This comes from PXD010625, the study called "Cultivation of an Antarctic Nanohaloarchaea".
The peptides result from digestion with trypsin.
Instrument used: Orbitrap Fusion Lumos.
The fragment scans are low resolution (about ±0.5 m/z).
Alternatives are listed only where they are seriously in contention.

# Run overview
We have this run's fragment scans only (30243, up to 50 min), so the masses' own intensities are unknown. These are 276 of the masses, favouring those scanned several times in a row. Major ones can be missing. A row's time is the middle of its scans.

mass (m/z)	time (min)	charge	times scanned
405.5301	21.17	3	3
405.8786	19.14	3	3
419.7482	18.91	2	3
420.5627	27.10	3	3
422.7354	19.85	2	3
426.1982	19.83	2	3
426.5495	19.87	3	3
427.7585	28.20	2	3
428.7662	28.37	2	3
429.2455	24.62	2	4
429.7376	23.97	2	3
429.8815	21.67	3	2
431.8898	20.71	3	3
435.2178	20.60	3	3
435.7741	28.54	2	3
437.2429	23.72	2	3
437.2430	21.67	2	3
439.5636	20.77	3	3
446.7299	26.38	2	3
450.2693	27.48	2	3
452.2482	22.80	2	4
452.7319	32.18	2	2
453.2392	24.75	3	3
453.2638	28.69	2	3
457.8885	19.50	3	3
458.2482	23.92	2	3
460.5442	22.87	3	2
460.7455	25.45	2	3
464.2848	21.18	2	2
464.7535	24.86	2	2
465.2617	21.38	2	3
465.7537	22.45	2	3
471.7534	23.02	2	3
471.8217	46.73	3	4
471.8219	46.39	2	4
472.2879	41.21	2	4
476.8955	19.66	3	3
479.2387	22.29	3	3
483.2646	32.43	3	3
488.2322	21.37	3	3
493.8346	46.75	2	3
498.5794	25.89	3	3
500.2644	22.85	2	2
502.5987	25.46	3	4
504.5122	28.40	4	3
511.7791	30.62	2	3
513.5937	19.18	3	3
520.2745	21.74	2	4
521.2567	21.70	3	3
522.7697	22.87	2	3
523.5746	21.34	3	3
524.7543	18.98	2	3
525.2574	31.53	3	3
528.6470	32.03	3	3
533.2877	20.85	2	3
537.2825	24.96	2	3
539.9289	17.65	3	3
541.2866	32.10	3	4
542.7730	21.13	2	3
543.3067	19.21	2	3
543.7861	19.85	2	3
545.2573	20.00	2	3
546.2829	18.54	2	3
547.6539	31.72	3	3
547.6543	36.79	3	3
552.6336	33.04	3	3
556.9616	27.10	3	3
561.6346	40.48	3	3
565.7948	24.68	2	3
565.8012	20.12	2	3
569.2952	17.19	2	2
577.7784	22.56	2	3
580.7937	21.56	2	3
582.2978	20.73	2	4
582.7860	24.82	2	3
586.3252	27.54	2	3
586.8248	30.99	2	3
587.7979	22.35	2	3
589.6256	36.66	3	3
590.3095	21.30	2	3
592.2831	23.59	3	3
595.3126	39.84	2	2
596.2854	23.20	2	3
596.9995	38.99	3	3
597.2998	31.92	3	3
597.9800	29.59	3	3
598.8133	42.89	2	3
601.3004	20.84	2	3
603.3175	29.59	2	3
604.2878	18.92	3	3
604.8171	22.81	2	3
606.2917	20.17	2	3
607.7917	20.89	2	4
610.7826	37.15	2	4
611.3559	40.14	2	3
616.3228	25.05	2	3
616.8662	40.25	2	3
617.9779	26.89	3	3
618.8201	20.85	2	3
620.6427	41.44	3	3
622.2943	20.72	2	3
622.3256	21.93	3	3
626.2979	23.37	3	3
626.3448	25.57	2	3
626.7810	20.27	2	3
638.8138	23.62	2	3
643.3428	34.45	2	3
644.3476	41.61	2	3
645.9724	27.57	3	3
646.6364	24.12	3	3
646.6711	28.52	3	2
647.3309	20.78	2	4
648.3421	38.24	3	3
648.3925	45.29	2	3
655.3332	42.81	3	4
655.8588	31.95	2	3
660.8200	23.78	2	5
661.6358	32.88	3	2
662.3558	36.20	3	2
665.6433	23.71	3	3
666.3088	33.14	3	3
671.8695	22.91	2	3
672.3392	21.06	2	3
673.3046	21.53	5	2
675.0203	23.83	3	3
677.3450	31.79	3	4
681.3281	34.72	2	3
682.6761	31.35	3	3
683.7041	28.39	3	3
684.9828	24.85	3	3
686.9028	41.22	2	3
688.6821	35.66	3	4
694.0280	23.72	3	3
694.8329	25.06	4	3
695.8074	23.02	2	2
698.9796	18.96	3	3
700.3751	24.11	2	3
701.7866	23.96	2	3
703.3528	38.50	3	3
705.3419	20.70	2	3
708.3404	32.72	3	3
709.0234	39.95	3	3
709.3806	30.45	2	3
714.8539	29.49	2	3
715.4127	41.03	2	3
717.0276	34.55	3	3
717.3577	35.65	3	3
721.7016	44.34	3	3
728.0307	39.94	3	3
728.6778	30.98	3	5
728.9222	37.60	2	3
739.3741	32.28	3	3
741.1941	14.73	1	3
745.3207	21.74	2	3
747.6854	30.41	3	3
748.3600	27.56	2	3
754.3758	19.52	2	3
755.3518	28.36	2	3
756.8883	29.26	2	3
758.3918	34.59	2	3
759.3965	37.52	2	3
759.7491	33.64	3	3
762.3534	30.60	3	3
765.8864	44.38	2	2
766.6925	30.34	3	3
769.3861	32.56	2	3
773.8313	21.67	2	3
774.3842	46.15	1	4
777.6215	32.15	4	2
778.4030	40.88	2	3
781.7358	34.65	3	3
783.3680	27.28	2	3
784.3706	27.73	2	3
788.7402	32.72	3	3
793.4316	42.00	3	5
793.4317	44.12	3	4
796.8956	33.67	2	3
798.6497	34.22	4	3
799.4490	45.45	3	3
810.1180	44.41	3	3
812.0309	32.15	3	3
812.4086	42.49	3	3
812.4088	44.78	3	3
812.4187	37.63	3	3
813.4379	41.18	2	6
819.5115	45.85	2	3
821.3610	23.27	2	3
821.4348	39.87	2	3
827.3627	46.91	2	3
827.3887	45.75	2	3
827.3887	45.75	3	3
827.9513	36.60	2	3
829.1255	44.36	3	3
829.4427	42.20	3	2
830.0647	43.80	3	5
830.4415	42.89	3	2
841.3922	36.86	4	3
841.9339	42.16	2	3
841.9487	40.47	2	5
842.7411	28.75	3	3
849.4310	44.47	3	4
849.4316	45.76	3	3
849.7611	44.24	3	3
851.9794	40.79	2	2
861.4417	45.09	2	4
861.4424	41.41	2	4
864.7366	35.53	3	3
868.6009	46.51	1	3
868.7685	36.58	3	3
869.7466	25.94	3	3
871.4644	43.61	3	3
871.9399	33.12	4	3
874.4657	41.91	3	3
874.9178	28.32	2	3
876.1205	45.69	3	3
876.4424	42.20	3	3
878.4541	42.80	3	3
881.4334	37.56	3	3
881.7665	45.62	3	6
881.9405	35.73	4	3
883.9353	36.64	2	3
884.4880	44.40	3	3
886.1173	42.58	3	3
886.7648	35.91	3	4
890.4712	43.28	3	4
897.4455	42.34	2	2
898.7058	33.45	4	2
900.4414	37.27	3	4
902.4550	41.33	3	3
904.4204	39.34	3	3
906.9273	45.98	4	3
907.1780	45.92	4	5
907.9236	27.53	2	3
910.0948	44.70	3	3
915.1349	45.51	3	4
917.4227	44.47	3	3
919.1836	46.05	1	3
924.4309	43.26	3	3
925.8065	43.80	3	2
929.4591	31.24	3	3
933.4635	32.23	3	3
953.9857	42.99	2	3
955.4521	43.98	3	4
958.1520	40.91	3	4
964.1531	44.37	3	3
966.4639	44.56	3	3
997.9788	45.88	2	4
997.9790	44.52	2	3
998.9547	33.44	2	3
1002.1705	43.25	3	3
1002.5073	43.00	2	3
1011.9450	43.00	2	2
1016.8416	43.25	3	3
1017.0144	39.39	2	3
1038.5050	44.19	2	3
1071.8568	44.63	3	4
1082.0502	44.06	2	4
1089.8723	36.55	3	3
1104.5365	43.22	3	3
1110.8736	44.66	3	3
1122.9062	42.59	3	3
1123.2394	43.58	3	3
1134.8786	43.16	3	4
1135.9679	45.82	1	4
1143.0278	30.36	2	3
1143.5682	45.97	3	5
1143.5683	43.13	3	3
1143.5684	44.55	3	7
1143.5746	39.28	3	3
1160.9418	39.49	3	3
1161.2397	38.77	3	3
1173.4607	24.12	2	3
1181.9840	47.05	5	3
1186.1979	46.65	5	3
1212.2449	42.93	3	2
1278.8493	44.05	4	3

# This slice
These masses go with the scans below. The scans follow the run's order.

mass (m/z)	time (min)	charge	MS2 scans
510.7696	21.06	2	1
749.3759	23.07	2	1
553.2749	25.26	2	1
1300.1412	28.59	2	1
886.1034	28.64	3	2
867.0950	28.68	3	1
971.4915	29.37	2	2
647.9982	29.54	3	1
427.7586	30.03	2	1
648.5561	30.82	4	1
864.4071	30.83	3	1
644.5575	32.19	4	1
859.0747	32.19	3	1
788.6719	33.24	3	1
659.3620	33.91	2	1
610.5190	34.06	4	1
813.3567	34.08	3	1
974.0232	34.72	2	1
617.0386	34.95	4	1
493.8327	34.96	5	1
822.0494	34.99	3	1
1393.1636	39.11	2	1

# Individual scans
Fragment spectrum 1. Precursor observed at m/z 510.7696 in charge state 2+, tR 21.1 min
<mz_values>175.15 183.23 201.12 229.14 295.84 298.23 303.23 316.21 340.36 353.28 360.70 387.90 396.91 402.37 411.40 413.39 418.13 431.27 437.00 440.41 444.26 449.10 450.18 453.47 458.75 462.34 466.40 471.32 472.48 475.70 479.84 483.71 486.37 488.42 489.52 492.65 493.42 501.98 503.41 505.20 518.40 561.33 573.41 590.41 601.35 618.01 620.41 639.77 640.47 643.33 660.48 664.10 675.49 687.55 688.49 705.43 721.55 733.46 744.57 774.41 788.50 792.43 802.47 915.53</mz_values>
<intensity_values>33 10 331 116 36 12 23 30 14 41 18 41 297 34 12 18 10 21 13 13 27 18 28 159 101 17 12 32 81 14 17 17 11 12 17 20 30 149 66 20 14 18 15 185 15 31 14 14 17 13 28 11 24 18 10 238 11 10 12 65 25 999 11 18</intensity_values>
Candidate peptides:
#1 DLSDSTVKR	very strong, 99%
Peaks accounted for: 175.15 is y1+, 303.23 is y2+, 402.37 is y3+, 503.41 is y4+, 590.41 is y5+, 295.84 is y5++, 705.43 is y6+, 353.28 is y6++, 792.43 is y7+, 396.91 is y7++, 453.47 is y8++, 229.14 is b2+, 316.21 is b3+, 431.27 is b4+, 774.41 is y7-H2O+, 444.26 is y8-H2O++, 201.12 is a2+, 501.98 is parent-H2O++

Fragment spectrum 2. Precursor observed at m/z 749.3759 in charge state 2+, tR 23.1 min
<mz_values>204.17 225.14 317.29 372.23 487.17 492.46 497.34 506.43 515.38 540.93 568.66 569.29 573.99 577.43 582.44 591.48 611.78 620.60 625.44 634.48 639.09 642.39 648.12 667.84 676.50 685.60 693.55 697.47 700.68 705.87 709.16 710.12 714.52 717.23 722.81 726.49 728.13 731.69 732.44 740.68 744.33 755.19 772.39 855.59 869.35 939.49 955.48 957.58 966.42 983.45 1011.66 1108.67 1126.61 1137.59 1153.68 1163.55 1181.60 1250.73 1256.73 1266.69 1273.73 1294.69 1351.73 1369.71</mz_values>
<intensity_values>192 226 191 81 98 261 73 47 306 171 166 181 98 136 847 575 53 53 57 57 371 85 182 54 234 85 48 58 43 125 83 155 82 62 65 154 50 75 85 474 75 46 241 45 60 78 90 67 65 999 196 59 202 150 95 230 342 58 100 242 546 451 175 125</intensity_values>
Candidate peptides:
#1 SHFDREPNPTLGK	very strong, 99%
Peaks accounted for: 204.17 is y2+, 317.29 is y3+, 515.38 is y5+, 726.49 is y7+, 855.59 is y8+, 1011.66 is y9+, 506.43 is y9++, 1126.61 is y10+, 1273.73 is y11+, 705.87 is y12++, 225.14 is b2+, 372.23 is b3+, 487.17 is b4+, 772.39 is b6+, 869.35 is b7+, 983.45 is b8+, 492.46 is b8++, 540.93 is b9++, 1181.60 is b10+, 591.48 is b10++, 1294.69 is b11+, 648.12 is b11++, 1351.73 is b12+, 676.50 is b12++, 1108.67 is y10-H2O+, 1256.73 is y11-NH3+, 625.44 is b5-H2O+, 966.42 is b8-NH3+, 1163.55 is b10-H2O+, 582.44 is b10-H2O++, 744.33 is a6+, 955.48 is a8+, 1266.69 is a11+, 740.68 is parent-H2O++

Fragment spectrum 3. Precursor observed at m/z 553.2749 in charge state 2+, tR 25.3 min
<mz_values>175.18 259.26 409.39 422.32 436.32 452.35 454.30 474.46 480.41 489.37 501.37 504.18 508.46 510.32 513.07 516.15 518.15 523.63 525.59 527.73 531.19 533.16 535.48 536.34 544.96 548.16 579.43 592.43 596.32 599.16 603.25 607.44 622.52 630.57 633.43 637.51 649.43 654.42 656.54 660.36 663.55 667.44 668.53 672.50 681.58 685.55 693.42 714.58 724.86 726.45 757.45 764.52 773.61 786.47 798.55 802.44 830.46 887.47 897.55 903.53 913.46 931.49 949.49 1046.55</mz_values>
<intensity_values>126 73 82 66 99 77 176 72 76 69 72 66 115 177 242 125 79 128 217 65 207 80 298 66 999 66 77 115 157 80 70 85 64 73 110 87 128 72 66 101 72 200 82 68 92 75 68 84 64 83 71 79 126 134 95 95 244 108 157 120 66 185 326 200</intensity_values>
Candidate peptides:
#1 RYFEAYTR	strong, 90%
Peaks accounted for: 175.18 is y1+, 510.32 is y4+, 786.47 is y6+, 949.49 is y7+, 596.32 is b4+, 667.44 is b5+, 830.46 is b6+, 931.49 is b7+, 259.26 is y2-NH3+, 422.32 is y3-NH3+, 579.43 is b4-NH3+, 649.43 is b5-H2O+, 913.46 is b7-H2O+, 802.44 is a6+, 903.53 is a7+, 668.53 is b5+ isotope

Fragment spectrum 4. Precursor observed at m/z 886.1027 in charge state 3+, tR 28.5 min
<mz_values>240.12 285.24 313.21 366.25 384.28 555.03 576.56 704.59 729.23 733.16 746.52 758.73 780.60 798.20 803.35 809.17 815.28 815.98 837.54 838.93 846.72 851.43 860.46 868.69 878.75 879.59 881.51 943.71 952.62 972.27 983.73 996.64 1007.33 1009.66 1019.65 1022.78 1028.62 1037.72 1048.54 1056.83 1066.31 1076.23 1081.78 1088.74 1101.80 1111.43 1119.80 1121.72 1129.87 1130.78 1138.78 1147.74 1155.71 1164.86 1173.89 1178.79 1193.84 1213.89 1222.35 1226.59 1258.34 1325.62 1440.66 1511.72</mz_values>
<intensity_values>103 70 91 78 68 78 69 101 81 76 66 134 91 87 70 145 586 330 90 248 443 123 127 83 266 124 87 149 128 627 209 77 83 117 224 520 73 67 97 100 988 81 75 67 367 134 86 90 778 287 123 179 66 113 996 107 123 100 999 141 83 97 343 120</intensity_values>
Candidate peptides:
#1 AAAPSGASTGEYE[+57.0215]AVERPPGEAIAAAR	very weak, 30%
#2 AAAPSGASTGEYEAVE[+57.0215]RPPGEAIAAAR	very weak, 25%
#3 AAAPSGASTGEYEAVERPPGE[+57.0215]AIAAAR	very weak, 10%
Peaks accounted for, assuming the first: 952.62 is y10+, 555.03 is y11++, 704.59 is y14++, 943.71 is y17++, 972.27 is y18++, 1022.78 is y19++, 1066.31 is y20++, 1101.80 is y21++, 1129.87 is y22++, 1173.89 is y23++, 1222.35 is y24++, 815.28 is y24+++, 838.93 is y25+++, 837.54 is y9-H2O+

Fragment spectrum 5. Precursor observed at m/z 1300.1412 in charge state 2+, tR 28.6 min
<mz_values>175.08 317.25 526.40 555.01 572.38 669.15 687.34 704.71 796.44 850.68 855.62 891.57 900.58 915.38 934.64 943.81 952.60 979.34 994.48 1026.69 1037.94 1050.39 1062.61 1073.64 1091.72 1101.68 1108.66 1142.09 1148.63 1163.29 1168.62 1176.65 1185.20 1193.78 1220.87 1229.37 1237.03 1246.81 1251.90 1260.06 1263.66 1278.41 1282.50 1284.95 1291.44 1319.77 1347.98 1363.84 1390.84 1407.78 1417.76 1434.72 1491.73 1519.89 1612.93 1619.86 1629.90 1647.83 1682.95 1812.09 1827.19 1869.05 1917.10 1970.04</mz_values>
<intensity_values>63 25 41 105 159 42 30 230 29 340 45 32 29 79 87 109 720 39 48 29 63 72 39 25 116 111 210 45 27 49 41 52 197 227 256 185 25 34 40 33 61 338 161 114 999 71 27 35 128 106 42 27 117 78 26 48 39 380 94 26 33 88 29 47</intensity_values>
Candidate peptides:
#1 AAAPSGASTGEYEAVERPPGEAIAAAR	very strong, 99%
Peaks accounted for: 175.08 is y1+, 317.25 is y3+, 572.38 is y6+, 855.62 is y9+, 952.60 is y10+, 1108.66 is y11+, 669.15 is y13++, 1407.78 is y14+, 704.71 is y14++, 850.68 is y16++, 943.81 is y18++, 1101.68 is y22++, 1193.78 is y24++, 1229.37 is y25++, 526.40 is b7+, 900.58 is b11+, 1263.66 is b14+, 1491.73 is b16+, 1647.83 is b17+, 1142.09 is b24++, 1091.72 is y11-NH3+, 1319.77 is y13-NH3+, 1390.84 is y14-NH3+, 1519.89 is y15-NH3+, 1682.95 is y16-NH3+, 1869.05 is y18-NH3+, 1970.04 is y19-NH3+, 1629.90 is b17-H2O+, 1619.86 is a17+, 934.64 is y10-H2O+ or y18-H2O++, 1291.44 is parent-H2O++

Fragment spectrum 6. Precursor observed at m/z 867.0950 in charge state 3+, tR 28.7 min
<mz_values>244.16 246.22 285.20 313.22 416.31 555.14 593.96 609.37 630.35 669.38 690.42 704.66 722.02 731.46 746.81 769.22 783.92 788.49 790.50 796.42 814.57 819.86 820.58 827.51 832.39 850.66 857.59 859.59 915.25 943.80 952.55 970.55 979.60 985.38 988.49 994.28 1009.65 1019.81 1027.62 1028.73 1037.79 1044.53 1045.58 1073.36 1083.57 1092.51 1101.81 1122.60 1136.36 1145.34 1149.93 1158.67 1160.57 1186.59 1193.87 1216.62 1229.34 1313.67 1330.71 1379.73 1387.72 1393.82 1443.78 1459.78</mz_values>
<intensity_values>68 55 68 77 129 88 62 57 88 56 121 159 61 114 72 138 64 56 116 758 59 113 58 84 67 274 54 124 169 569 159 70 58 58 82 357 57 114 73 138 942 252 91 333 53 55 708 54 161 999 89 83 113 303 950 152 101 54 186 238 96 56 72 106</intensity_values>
The same neutral mass as scan 5, in a different charge state and at about the same time. Recurring here: scan 5's y10+, y14++, y16++, y18++, y22++, y24++ and y25++.
Candidate peptides:
#1 AAAPSGASTGEYEAVERPPGEAIAAAR	very strong, 98%
Peaks accounted for: 246.22 is y2+, 952.55 is y10+, 704.66 is y14++, 769.22 is y15++, 850.66 is y16++, 915.25 is y17++, 943.80 is y18++, 994.28 is y19++, 1037.79 is y20++, 1073.36 is y21++, 1101.81 is y22++, 1145.34 is y23++, 1193.87 is y24++, 796.42 is y24+++, 1229.34 is y25++, 819.86 is y25+++, 1028.73 is y20-H2O++, 1092.51 is y22-H2O++, 555.14 is y11++ or y6-NH3+

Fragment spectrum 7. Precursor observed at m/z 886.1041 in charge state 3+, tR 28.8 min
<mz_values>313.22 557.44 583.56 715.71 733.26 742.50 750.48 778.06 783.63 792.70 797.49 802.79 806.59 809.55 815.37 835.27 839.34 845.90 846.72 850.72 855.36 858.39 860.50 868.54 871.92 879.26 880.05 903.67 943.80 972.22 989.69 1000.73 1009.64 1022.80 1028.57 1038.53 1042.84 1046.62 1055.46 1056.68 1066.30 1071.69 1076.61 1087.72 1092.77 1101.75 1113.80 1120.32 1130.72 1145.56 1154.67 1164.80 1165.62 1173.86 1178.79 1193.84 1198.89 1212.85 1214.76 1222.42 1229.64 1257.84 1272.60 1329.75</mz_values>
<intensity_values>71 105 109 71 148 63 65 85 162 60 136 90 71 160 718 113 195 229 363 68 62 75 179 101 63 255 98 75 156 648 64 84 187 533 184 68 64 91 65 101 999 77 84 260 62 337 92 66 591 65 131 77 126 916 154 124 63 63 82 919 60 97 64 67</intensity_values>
Compared with scan 5, this peptide measures about 57.02 Da heavier. Moved by the same mass, divided by the ion's charge: scan 5's y10+ to 1009.64, y11+ to 1165.62, y14++ to 733.26, y16++ to 879.26, y18++ to 972.22.
Candidate peptides:
#1 AAAPSGASTGEYEAVERPPGE[+57.0215]AIAAAR	moderate, 70%
Peaks accounted for: 815.37 is y8+, 1009.64 is y10+, 1165.62 is y11+, 583.56 is y11++, 733.26 is y14++, 879.26 is y16++, 943.80 is y17++, 972.22 is y18++, 1022.80 is y19++, 1066.30 is y20++, 1101.75 is y21++, 1173.86 is y23++, 1222.42 is y24++, 1257.84 is y25++, 1042.84 is b21++, 797.49 is y15++ or y8-H2O+

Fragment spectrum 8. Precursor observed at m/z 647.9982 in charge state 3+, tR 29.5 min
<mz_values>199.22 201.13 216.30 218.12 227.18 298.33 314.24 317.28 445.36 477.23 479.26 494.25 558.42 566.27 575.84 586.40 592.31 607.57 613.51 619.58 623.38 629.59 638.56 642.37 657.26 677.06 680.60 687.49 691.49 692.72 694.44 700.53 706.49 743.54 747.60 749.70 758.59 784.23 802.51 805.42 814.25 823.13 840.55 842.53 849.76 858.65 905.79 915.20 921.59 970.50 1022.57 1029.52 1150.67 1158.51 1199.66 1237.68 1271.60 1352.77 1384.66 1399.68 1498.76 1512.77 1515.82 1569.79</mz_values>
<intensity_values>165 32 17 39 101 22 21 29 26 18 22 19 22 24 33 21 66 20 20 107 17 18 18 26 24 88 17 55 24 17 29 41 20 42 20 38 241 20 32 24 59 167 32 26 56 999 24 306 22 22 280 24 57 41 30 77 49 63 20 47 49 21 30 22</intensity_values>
Candidate peptides:
#1 ILAEYDSKYGDEIQVAK	very strong, 99%
Peaks accounted for: 218.12 is y2+, 317.28 is y3+, 445.36 is y4+, 558.42 is y5+, 687.49 is y6+, 802.51 is y7+, 1022.57 is y9+, 1150.67 is y10+, 575.84 is y10++, 1237.68 is y11+, 1352.77 is y12+, 677.06 is y12++, 1515.82 is y13+, 758.59 is y13++, 823.13 is y14++, 858.65 is y15++, 915.20 is y16++, 227.18 is b2+, 298.33 is b3+, 1384.66 is b12+, 201.13 is y2-NH3+, 1498.76 is y13-NH3+, 199.22 is a2+, 619.58 is y11++ or b11-H2O++

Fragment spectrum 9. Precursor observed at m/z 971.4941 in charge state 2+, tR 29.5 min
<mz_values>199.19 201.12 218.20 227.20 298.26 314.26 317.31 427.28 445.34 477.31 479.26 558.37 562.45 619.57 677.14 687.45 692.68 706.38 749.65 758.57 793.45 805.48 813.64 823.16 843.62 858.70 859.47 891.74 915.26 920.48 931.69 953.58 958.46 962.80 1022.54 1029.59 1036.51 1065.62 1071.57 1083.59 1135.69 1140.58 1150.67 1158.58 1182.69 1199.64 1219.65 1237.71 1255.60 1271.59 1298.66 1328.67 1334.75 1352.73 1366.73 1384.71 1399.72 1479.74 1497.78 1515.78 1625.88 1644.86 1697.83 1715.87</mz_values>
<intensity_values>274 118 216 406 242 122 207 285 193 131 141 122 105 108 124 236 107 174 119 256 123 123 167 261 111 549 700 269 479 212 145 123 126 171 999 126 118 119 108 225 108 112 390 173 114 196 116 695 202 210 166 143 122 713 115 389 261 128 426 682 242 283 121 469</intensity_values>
The same neutral mass as scan 8, at another charge and at about the same time. The peaks in common include that scan's y11+, y12+, y12++, y13+, y13++, y14++, y15++ and y16++.
Candidate peptides:
#1 ILAEYDSKYGDEIQVAK	very strong, 99%
Peaks accounted for: 218.20 is y2+, 317.31 is y3+, 445.34 is y4+, 558.37 is y5+, 687.45 is y6+, 859.47 is y8+, 1022.54 is y9+, 1150.67 is y10+, 1237.71 is y11+, 1352.73 is y12+, 677.14 is y12++, 1515.78 is y13+, 758.57 is y13++, 1644.86 is y14+, 823.16 is y14++, 1715.87 is y15+, 858.70 is y15++, 915.26 is y16++, 227.20 is b2+, 298.26 is b3+, 427.28 is b4+, 920.48 is b8+, 1083.59 is b9+, 1140.58 is b10+, 1255.60 is b11+, 1384.71 is b12+, 1497.78 is b13+, 1625.88 is b14+, 201.12 is y2-NH3+, 1219.65 is y11-H2O+, 1334.75 is y12-H2O+, 1697.83 is y15-H2O+, 1065.62 is b9-H2O+, 1366.73 is b12-H2O+, 1479.74 is b13-H2O+, 199.19 is a2+, 749.65 is b13++ or y13-H2O++, 962.80 is parent-H2O++

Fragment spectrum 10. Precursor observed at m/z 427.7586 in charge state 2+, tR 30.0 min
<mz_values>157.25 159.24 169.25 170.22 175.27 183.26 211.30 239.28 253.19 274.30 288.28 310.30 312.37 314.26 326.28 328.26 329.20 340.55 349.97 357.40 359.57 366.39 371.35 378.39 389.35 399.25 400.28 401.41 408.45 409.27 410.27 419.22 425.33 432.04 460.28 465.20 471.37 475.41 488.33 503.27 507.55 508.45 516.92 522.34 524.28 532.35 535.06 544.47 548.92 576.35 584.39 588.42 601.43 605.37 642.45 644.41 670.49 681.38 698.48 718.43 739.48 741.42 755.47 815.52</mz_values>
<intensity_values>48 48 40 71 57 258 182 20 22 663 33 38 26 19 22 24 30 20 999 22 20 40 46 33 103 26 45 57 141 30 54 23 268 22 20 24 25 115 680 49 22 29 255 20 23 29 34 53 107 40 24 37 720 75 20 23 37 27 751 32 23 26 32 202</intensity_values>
Candidate peptides:
#1 GVPLVDVR	very strong, 99%
Peaks accounted for: 175.27 is y1+, 274.30 is y2+, 389.35 is y3+, 488.33 is y4+, 601.43 is y5+, 698.48 is y6+, 349.97 is y6++, 371.35 is y3-H2O+, 471.37 is y4-NH3+, 584.39 is y5-NH3+

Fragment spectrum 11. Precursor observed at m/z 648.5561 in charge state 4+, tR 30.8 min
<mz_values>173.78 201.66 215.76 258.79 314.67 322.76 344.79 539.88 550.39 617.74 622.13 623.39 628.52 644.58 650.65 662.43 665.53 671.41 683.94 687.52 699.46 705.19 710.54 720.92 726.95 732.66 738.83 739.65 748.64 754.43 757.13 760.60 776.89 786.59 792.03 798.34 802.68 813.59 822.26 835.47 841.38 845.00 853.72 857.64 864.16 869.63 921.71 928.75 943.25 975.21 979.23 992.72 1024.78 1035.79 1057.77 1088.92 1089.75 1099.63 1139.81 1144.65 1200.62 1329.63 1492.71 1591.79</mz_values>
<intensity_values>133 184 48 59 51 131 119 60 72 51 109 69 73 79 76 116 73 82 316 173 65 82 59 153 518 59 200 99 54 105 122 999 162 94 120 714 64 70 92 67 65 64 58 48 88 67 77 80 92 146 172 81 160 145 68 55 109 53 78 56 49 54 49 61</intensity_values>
Candidate peptides:
#1 AELTEVNEGRGIEDEYVHLDM[+15.9949]R	very strong, 99%
Peaks accounted for: 687.52 is y5+, 786.59 is y6+, 539.88 is y8++, 1492.71 is y12+, 853.72 is y14++, 975.21 is y16++, 650.65 is y16+++, 1024.78 is y17++, 1099.63 is b10+, 822.26 is b15++, 792.03 is y20-H2O+++, 869.63 is b8-NH3+, 748.64 is b14-H2O++

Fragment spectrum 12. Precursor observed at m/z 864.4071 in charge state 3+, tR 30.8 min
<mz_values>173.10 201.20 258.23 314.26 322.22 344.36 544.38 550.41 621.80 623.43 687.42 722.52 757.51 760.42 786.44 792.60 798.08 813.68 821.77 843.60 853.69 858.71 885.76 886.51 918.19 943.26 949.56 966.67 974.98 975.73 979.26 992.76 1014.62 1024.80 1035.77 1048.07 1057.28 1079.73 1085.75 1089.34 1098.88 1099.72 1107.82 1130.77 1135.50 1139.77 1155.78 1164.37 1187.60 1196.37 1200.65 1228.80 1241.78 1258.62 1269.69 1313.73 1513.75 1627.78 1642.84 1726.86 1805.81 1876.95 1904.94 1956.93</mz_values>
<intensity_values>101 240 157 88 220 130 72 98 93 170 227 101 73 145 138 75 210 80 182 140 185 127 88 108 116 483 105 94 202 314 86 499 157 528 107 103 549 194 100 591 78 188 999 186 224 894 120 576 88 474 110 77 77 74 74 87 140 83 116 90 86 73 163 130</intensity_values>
The same neutral mass as scan 11, at another charge and at about the same time. Shared peaks include that scan's b10+, b15++, y5+, y6+, y14++, y16++ and y17++.
Candidate peptides:
#1 AELTEVNEGRGIEDEYVHLDM[+15.9949]R	very strong, 99%
Peaks accounted for: 322.22 is y2+, 687.42 is y5+, 344.36 is y5++, 786.44 is y6+, 949.56 is y7+, 853.69 is y14++, 918.19 is y15++, 974.98 is y16++, 1024.80 is y17++, 1089.34 is y18++, 1139.77 is y19++, 760.42 is y19+++, 1196.37 is y20++, 798.08 is y20+++, 201.20 is b2+, 314.26 is b3+, 544.38 is b5+, 886.51 is b8+, 1099.72 is b10+, 1269.69 is b12+, 1513.75 is b14+, 1642.84 is b15+, 821.77 is b15++, 1805.81 is b16+, 1904.94 is b17+, 1135.50 is b20++, 1130.77 is y19-H2O++, 813.68 is b15-NH3++, 173.10 is a2+, 1241.78 is a12+, 1876.95 is a17+, 550.41 is y4+ or b10++, 858.71 is parent-H2O+++

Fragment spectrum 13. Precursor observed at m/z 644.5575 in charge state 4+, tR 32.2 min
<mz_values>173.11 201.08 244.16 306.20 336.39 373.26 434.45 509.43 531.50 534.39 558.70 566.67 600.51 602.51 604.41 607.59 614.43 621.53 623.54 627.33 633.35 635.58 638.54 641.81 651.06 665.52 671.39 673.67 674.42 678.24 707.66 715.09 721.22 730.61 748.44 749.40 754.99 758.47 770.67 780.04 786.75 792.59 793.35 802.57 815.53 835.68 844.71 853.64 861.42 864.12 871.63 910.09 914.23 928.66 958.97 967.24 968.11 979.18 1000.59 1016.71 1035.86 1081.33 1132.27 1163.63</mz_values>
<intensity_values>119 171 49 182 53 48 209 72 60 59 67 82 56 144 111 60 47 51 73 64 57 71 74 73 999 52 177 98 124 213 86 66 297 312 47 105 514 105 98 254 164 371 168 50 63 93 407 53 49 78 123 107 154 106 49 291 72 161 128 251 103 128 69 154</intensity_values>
Relative to scan 11, this peptide measures about 15.99 Da lighter. Moved by the same mass, divided by the ion's charge: that scan's y5+ to 671.39, y6+ to 770.67, y16++ to 967.24, y17++ to 1016.71.
Candidate peptides:
#1 AELTEVNEGRGIEDEYVHLDMR	very strong, 99%
Peaks accounted for: 306.20 is y2+, 534.39 is y4+, 671.39 is y5+, 336.39 is y5++, 770.67 is y6+, 910.09 is y15++, 967.24 is y16++, 1016.71 is y17++, 678.24 is y17+++, 1081.33 is y18++, 721.22 is y18+++, 754.99 is y19+++, 792.59 is y20+++, 835.68 is y21+++, 201.08 is b2+, 635.58 is b12++, 748.44 is b14-H2O++, 173.11 is a2+

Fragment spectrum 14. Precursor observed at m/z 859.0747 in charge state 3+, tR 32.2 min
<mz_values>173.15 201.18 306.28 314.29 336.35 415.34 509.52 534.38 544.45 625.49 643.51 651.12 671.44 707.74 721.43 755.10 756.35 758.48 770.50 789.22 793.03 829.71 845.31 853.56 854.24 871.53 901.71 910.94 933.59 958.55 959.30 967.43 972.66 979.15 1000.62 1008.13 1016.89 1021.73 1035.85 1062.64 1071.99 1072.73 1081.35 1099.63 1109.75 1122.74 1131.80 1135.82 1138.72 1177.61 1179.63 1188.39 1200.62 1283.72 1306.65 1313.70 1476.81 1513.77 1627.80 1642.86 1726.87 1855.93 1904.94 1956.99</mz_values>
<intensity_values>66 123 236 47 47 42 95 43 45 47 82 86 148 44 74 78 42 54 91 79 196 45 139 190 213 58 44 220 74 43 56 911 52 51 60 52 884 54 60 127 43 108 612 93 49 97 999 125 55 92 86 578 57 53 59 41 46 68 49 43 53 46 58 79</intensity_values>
The same neutral mass as scan 13, at another charge and at about the same time. The peaks in common include that scan's y5+, y5++, y6+, y16++, y17++, y18++, y18+++ and y19+++.
Candidate peptides:
#1 AELTEVNEGRGIEDEYVHLDMR	very strong, 99%
Peaks accounted for: 306.28 is y2+, 534.38 is y4+, 671.44 is y5+, 336.35 is y5++, 770.50 is y6+, 933.59 is y7+, 1062.64 is y8+, 1177.61 is y9+, 1306.65 is y10+, 1476.81 is y12+, 845.31 is y14++, 967.43 is y16++, 1016.89 is y17++, 1081.35 is y18++, 721.43 is y18+++, 1131.80 is y19++, 755.10 is y19+++, 1188.39 is y20++, 201.18 is b2+, 314.29 is b3+, 415.34 is b4+, 544.45 is b5+, 643.51 is b6+, 1099.63 is b10+, 1513.77 is b14+, 1642.86 is b15+, 1904.94 is b17+, 1021.73 is b18++, 1135.82 is b20++, 1122.74 is y19-H2O++, 625.49 is b6-H2O+, 1138.72 is b11-H2O+, 173.15 is a2+, 853.56 is parent-H2O+++

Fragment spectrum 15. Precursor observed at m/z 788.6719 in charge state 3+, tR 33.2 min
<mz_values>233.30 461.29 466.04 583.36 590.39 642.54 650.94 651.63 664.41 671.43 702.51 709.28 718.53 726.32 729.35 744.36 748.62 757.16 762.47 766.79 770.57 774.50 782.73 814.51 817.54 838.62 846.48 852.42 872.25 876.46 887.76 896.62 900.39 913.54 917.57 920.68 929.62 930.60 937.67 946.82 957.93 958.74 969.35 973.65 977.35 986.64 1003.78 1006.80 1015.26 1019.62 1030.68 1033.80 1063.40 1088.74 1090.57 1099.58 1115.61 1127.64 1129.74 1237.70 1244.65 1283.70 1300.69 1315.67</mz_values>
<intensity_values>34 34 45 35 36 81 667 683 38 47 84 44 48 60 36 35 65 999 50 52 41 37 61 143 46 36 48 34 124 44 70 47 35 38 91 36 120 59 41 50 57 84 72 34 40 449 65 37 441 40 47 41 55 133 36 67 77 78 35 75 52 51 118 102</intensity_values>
Candidate peptides:
#1 GMFGGGDDDPDPSADLDELRER	very strong, 99%
Peaks accounted for: 702.51 is y5+, 817.54 is y6+, 1300.69 is y11+, 650.94 is y11++, 757.16 is y13++, 814.51 is y14++, 872.25 is y15++, 929.62 is y16++, 957.93 is y17++, 986.64 is y18++, 1015.26 is y19++, 1088.74 is y20++, 852.42 is b9+, 774.50 is b16++, 1099.58 is y9-NH3+, 651.63 is b14-H2O++

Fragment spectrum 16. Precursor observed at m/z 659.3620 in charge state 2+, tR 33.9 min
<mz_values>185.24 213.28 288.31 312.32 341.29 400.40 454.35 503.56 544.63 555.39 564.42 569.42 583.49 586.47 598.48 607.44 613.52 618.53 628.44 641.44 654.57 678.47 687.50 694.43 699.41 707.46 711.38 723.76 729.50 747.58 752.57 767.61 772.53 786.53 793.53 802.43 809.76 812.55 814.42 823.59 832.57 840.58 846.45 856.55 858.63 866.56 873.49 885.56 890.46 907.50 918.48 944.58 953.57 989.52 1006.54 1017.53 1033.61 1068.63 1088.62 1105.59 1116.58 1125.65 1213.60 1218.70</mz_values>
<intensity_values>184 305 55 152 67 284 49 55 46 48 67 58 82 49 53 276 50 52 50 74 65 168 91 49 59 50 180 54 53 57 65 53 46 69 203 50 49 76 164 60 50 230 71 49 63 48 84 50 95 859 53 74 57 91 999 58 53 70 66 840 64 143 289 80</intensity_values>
Candidate peptides:
#1 VLVVNDNFELR	very strong, 99%
Peaks accounted for: 288.31 is y2+, 564.42 is y4+, 678.47 is y5+, 793.53 is y6+, 907.50 is y7+, 454.35 is y7++, 1006.54 is y8+, 1105.59 is y9+, 1218.70 is y10+, 213.28 is b2+, 312.32 is b3+, 890.46 is y7-NH3+, 989.52 is y8-NH3+, 1088.62 is y9-NH3+, 1125.65 is b10-H2O+, 185.24 is a2+, 873.49 is a8+

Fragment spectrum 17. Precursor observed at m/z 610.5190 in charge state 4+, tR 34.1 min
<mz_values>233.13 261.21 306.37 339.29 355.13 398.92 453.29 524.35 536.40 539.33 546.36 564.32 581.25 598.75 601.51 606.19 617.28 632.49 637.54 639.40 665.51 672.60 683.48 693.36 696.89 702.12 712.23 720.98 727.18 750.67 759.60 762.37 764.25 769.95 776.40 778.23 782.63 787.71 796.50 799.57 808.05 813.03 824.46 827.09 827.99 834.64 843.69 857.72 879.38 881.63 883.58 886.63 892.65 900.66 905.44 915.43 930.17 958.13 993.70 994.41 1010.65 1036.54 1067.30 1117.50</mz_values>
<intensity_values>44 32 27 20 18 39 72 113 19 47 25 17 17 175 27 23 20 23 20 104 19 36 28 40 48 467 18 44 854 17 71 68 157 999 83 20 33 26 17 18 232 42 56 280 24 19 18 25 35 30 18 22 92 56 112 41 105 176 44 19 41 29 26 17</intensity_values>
Candidate peptides:
#1 MEYRPFPDERSDEFDAFMR picked at isotope +1	very strong, 99%
Peaks accounted for: 306.37 is y2+, 453.29 is y3+, 524.35 is y4+, 639.40 is y5+, 915.43 is y7+, 1117.50 is y9+, 637.54 is y10++, 702.12 is y11++, 759.60 is y12++, 808.05 is y13++, 881.63 is y14++, 930.17 is y15++, 769.95 is y18+++, 261.21 is b2+, 824.46 is b6+, 1036.54 is b8+, 762.37 is b12++, 827.09 is b13++, 900.66 is b14++, 958.13 is b15++, 993.70 is b16++, 1067.30 is b17++, 233.13 is a2+

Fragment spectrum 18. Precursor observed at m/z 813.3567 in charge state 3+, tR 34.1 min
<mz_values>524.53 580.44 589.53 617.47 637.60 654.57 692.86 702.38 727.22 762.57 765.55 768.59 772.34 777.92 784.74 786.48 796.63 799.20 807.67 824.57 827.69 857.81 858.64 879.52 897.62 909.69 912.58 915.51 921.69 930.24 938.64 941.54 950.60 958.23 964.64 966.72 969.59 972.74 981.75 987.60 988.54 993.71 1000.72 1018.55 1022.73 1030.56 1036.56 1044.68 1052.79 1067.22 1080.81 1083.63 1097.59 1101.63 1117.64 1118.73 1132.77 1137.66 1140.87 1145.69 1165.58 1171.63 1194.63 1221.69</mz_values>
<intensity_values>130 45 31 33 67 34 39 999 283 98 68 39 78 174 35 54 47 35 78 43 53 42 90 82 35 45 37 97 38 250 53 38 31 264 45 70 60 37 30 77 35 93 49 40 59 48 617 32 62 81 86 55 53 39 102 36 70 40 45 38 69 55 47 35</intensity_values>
Candidate peptides:
#1 MEYRPFPDERSDEFDAFMR	very strong, 99%
Peaks accounted for: 524.53 is y4+, 786.48 is y6+, 915.51 is y7+, 1030.56 is y8+, 1117.64 is y9+, 930.24 is y15++, 580.44 is b4+, 824.57 is b6+, 1036.56 is b8+, 1165.58 is b9+, 762.57 is b12++, 958.23 is b15++, 993.71 is b16++, 1067.22 is b17++, 1080.81 is y17-H2O++, 1018.55 is b8-H2O+, 1118.73 is y9+ isotope

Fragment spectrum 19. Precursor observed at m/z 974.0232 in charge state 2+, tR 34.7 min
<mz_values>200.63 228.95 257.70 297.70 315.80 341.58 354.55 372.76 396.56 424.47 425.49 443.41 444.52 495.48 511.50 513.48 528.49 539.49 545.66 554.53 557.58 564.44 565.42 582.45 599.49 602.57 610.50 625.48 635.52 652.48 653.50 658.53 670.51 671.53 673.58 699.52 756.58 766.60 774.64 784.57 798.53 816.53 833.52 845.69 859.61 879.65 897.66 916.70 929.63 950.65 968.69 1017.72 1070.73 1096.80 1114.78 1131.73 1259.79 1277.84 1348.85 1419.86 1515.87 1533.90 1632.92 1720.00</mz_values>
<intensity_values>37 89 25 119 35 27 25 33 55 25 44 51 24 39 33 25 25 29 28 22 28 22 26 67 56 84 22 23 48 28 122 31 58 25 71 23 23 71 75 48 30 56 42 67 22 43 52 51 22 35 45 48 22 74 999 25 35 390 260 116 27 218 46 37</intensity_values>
Candidate peptides:
#1 NLSVNAAYPTAATAGTLLAK	strong, 90%
Peaks accounted for: 545.66 is y5+, 602.57 is y6+, 673.58 is y7+, 774.64 is y8+, 845.69 is y9+, 916.70 is y10+, 1017.72 is y11+, 1114.78 is y12+, 1277.84 is y13+, 1348.85 is y14+, 1419.86 is y15+, 1533.90 is y16+, 1720.00 is y18+, 599.49 is b6+, 670.51 is b7+, 833.52 is b8+, 756.58 is y8-H2O+, 1096.80 is y12-H2O+, 1259.79 is y13-H2O+, 1515.87 is y16-H2O+, 511.50 is b5-NH3+, 582.45 is b6-NH3+, 652.48 is b7-H2O+, 653.50 is b7-NH3+, 816.53 is b8-NH3+, 671.53 is b7+ isotope

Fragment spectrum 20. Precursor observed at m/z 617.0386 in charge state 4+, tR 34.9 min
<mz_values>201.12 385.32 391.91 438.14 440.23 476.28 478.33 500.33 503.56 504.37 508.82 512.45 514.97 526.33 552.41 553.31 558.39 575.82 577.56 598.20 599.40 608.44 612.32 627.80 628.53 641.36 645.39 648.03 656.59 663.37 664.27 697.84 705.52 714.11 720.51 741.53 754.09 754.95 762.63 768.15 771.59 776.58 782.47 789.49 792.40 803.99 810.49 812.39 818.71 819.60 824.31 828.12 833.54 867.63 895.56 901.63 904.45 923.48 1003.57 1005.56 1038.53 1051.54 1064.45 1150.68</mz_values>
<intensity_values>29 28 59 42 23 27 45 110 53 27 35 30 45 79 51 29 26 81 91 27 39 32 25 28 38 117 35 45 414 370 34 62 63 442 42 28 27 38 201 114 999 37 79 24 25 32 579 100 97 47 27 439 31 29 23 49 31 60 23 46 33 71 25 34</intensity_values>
Candidate peptides:
#1 ERVDYFLDDGTFHEFDRFR picked at isotope +1	very strong, 99%
Peaks accounted for: 478.33 is y3+, 714.11 is y11++, 771.59 is y12++, 828.12 is y13++, 901.63 is y14++, 385.32 is b3+, 500.33 is b4+, 663.37 is b5+, 810.49 is b6+, 923.48 is b7+, 1038.53 is b8+, 575.82 is b14+++, 762.63 is y12-H2O++, 645.39 is b5-H2O+, 792.40 is b6-H2O+, 577.56 is b9++ or y8++, 656.59 is y10++ or b11++, 664.27 is b5+ isotope

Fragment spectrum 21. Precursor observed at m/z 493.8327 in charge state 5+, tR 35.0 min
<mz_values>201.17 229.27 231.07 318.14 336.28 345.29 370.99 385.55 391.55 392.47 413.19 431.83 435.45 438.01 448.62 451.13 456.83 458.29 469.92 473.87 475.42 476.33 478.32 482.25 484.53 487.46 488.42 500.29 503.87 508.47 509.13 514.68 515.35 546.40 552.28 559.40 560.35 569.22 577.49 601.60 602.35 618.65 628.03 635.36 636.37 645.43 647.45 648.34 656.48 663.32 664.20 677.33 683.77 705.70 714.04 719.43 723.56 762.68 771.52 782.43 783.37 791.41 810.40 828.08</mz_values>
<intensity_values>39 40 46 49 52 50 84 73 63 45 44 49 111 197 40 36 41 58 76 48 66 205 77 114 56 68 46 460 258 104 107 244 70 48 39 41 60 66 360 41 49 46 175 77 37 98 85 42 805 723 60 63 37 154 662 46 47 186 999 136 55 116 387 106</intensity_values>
Candidate peptides:
#1 ERVDYFLDDGTFHEFDRFR picked at isotope +1	very strong, 99%
Peaks accounted for: 478.32 is y3+, 370.99 is y5++, 435.45 is y6++, 503.87 is y7++, 628.03 is y9++, 438.01 is y10+++, 714.04 is y11++, 476.33 is y11+++, 771.52 is y12++, 514.68 is y12+++, 828.08 is y13++, 500.29 is b4+, 663.32 is b5+, 810.40 is b6+, 577.49 is b9++, 482.25 is b4-H2O+, 645.43 is b5-H2O+, 782.43 is a6+, 647.45 is b11-H2O++ or y10-H2O++, 656.48 is y10++ or b11++, 664.20 is b5+ isotope

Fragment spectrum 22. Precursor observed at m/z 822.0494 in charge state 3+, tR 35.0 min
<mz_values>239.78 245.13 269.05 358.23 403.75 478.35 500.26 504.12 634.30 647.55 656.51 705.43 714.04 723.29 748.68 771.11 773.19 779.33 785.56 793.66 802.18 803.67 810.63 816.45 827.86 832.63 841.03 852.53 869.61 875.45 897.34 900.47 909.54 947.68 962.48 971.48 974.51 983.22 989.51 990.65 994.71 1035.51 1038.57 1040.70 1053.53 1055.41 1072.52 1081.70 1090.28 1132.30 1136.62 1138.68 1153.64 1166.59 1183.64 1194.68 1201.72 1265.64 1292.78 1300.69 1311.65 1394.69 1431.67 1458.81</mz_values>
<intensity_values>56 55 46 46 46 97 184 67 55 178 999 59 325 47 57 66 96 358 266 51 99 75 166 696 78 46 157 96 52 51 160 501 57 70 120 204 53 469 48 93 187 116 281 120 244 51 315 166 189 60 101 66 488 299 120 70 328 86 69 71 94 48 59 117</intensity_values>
Candidate peptides:
#1 ERVDYFLDDGTFHEFDRFR	very strong, 99%
Peaks accounted for: 478.35 is y3+, 239.78 is y3++, 869.61 is y6+, 1153.64 is y8+, 714.04 is y11++, 827.86 is y13++, 983.22 is y15++, 1040.70 is y16++, 1090.28 is y17++, 779.33 is y18+++, 500.26 is b4+, 810.63 is b6+, 1038.57 is b8+, 1458.81 is b12+, 852.53 is y6-NH3+, 989.51 is y7-NH3+, 647.55 is b11-H2O++ or y10-H2O++, 656.51 is y10++ or b11++, 1311.65 is y10+ or b11+, 816.45 is parent-H2O+++

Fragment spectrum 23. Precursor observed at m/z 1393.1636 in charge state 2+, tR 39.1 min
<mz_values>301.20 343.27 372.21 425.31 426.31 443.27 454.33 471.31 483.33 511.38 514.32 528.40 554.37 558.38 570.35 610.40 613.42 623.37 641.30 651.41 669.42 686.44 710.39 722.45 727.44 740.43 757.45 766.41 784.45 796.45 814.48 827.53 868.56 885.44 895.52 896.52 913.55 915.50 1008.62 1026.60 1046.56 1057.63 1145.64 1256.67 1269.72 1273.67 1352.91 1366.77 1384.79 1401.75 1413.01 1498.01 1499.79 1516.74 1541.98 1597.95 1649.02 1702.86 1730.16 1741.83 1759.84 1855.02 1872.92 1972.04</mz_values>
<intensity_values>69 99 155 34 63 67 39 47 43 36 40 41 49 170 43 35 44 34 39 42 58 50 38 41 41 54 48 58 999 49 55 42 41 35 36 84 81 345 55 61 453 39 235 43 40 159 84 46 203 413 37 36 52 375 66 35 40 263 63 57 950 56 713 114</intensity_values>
Candidate peptides:
#1 WNAVGSAAGVLGWDQQVMMPEGGTPAR	very strong, 99%
Peaks accounted for: 343.27 is y3+, 558.38 is y6+, 784.45 is y8+, 915.50 is y9+, 1046.56 is y10+, 1145.64 is y11+, 1273.67 is y12+, 1401.75 is y13+, 1516.74 is y14+, 1702.86 is y15+, 1759.84 is y16+, 1872.92 is y17+, 1972.04 is y18+, 301.20 is b2+, 372.21 is b3+, 471.31 is b4+, 528.40 is b5+, 686.44 is b7+, 757.45 is b8+, 814.48 is b9+, 913.55 is b10+, 1026.60 is b11+, 1269.72 is b13+, 426.31 is y4-H2O+, 483.33 is y5-H2O+, 766.41 is y8-H2O+, 1256.67 is y12-NH3+, 1499.79 is y14-NH3+, 1741.83 is y16-H2O+, 1855.02 is y17-H2O+, 454.33 is b4-NH3+, 511.38 is b5-NH3+, 740.43 is b8-NH3+, 796.45 is b9-H2O+, 895.52 is b10-H2O+, 896.52 is b10-NH3+, 1008.62 is b11-H2O+, 1366.77 is b14-H2O+, 443.27 is a4+, 885.44 is a10+

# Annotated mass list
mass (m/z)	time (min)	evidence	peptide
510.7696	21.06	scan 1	DLSDSTVKR
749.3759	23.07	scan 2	SHFDREPNPTLGK
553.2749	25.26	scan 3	RYFEAYTR
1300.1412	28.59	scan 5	AAAPSGASTGEYEAVERPPGEAIAAAR
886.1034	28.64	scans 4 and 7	AAAPSGASTGEYEAVERPPGE[+57.0215]AIAAAR (uncertain)
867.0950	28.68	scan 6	AAAPSGASTGEYEAVERPPGEAIAAAR
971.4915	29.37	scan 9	ILAEYDSKYGDEIQVAK
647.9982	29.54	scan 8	ILAEYDSKYGDEIQVAK
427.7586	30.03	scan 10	GVPLVDVR
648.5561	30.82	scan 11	AELTEVNEGRGIEDEYVHLDM[+15.9949]R
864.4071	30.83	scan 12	AELTEVNEGRGIEDEYVHLDM[+15.9949]R
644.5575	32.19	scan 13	AELTEVNEGRGIEDEYVHLDMR
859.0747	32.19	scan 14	AELTEVNEGRGIEDEYVHLDMR
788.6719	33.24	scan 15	GMFGGGDDDPDPSADLDELRER
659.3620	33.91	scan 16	VLVVNDNFELR
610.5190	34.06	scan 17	MEYRPFPDERSDEFDAFMR picked at isotope +1
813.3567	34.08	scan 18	MEYRPFPDERSDEFDAFMR
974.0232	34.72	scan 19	NLSVNAAYPTAATAGTLLAK
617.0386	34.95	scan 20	ERVDYFLDDGTFHEFDRFR picked at isotope +1
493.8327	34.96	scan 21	ERVDYFLDDGTFHEFDRFR picked at isotope +1
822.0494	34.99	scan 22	ERVDYFLDDGTFHEFDRFR
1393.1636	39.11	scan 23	WNAVGSAAGVLGWDQQVMMPEGGTPAR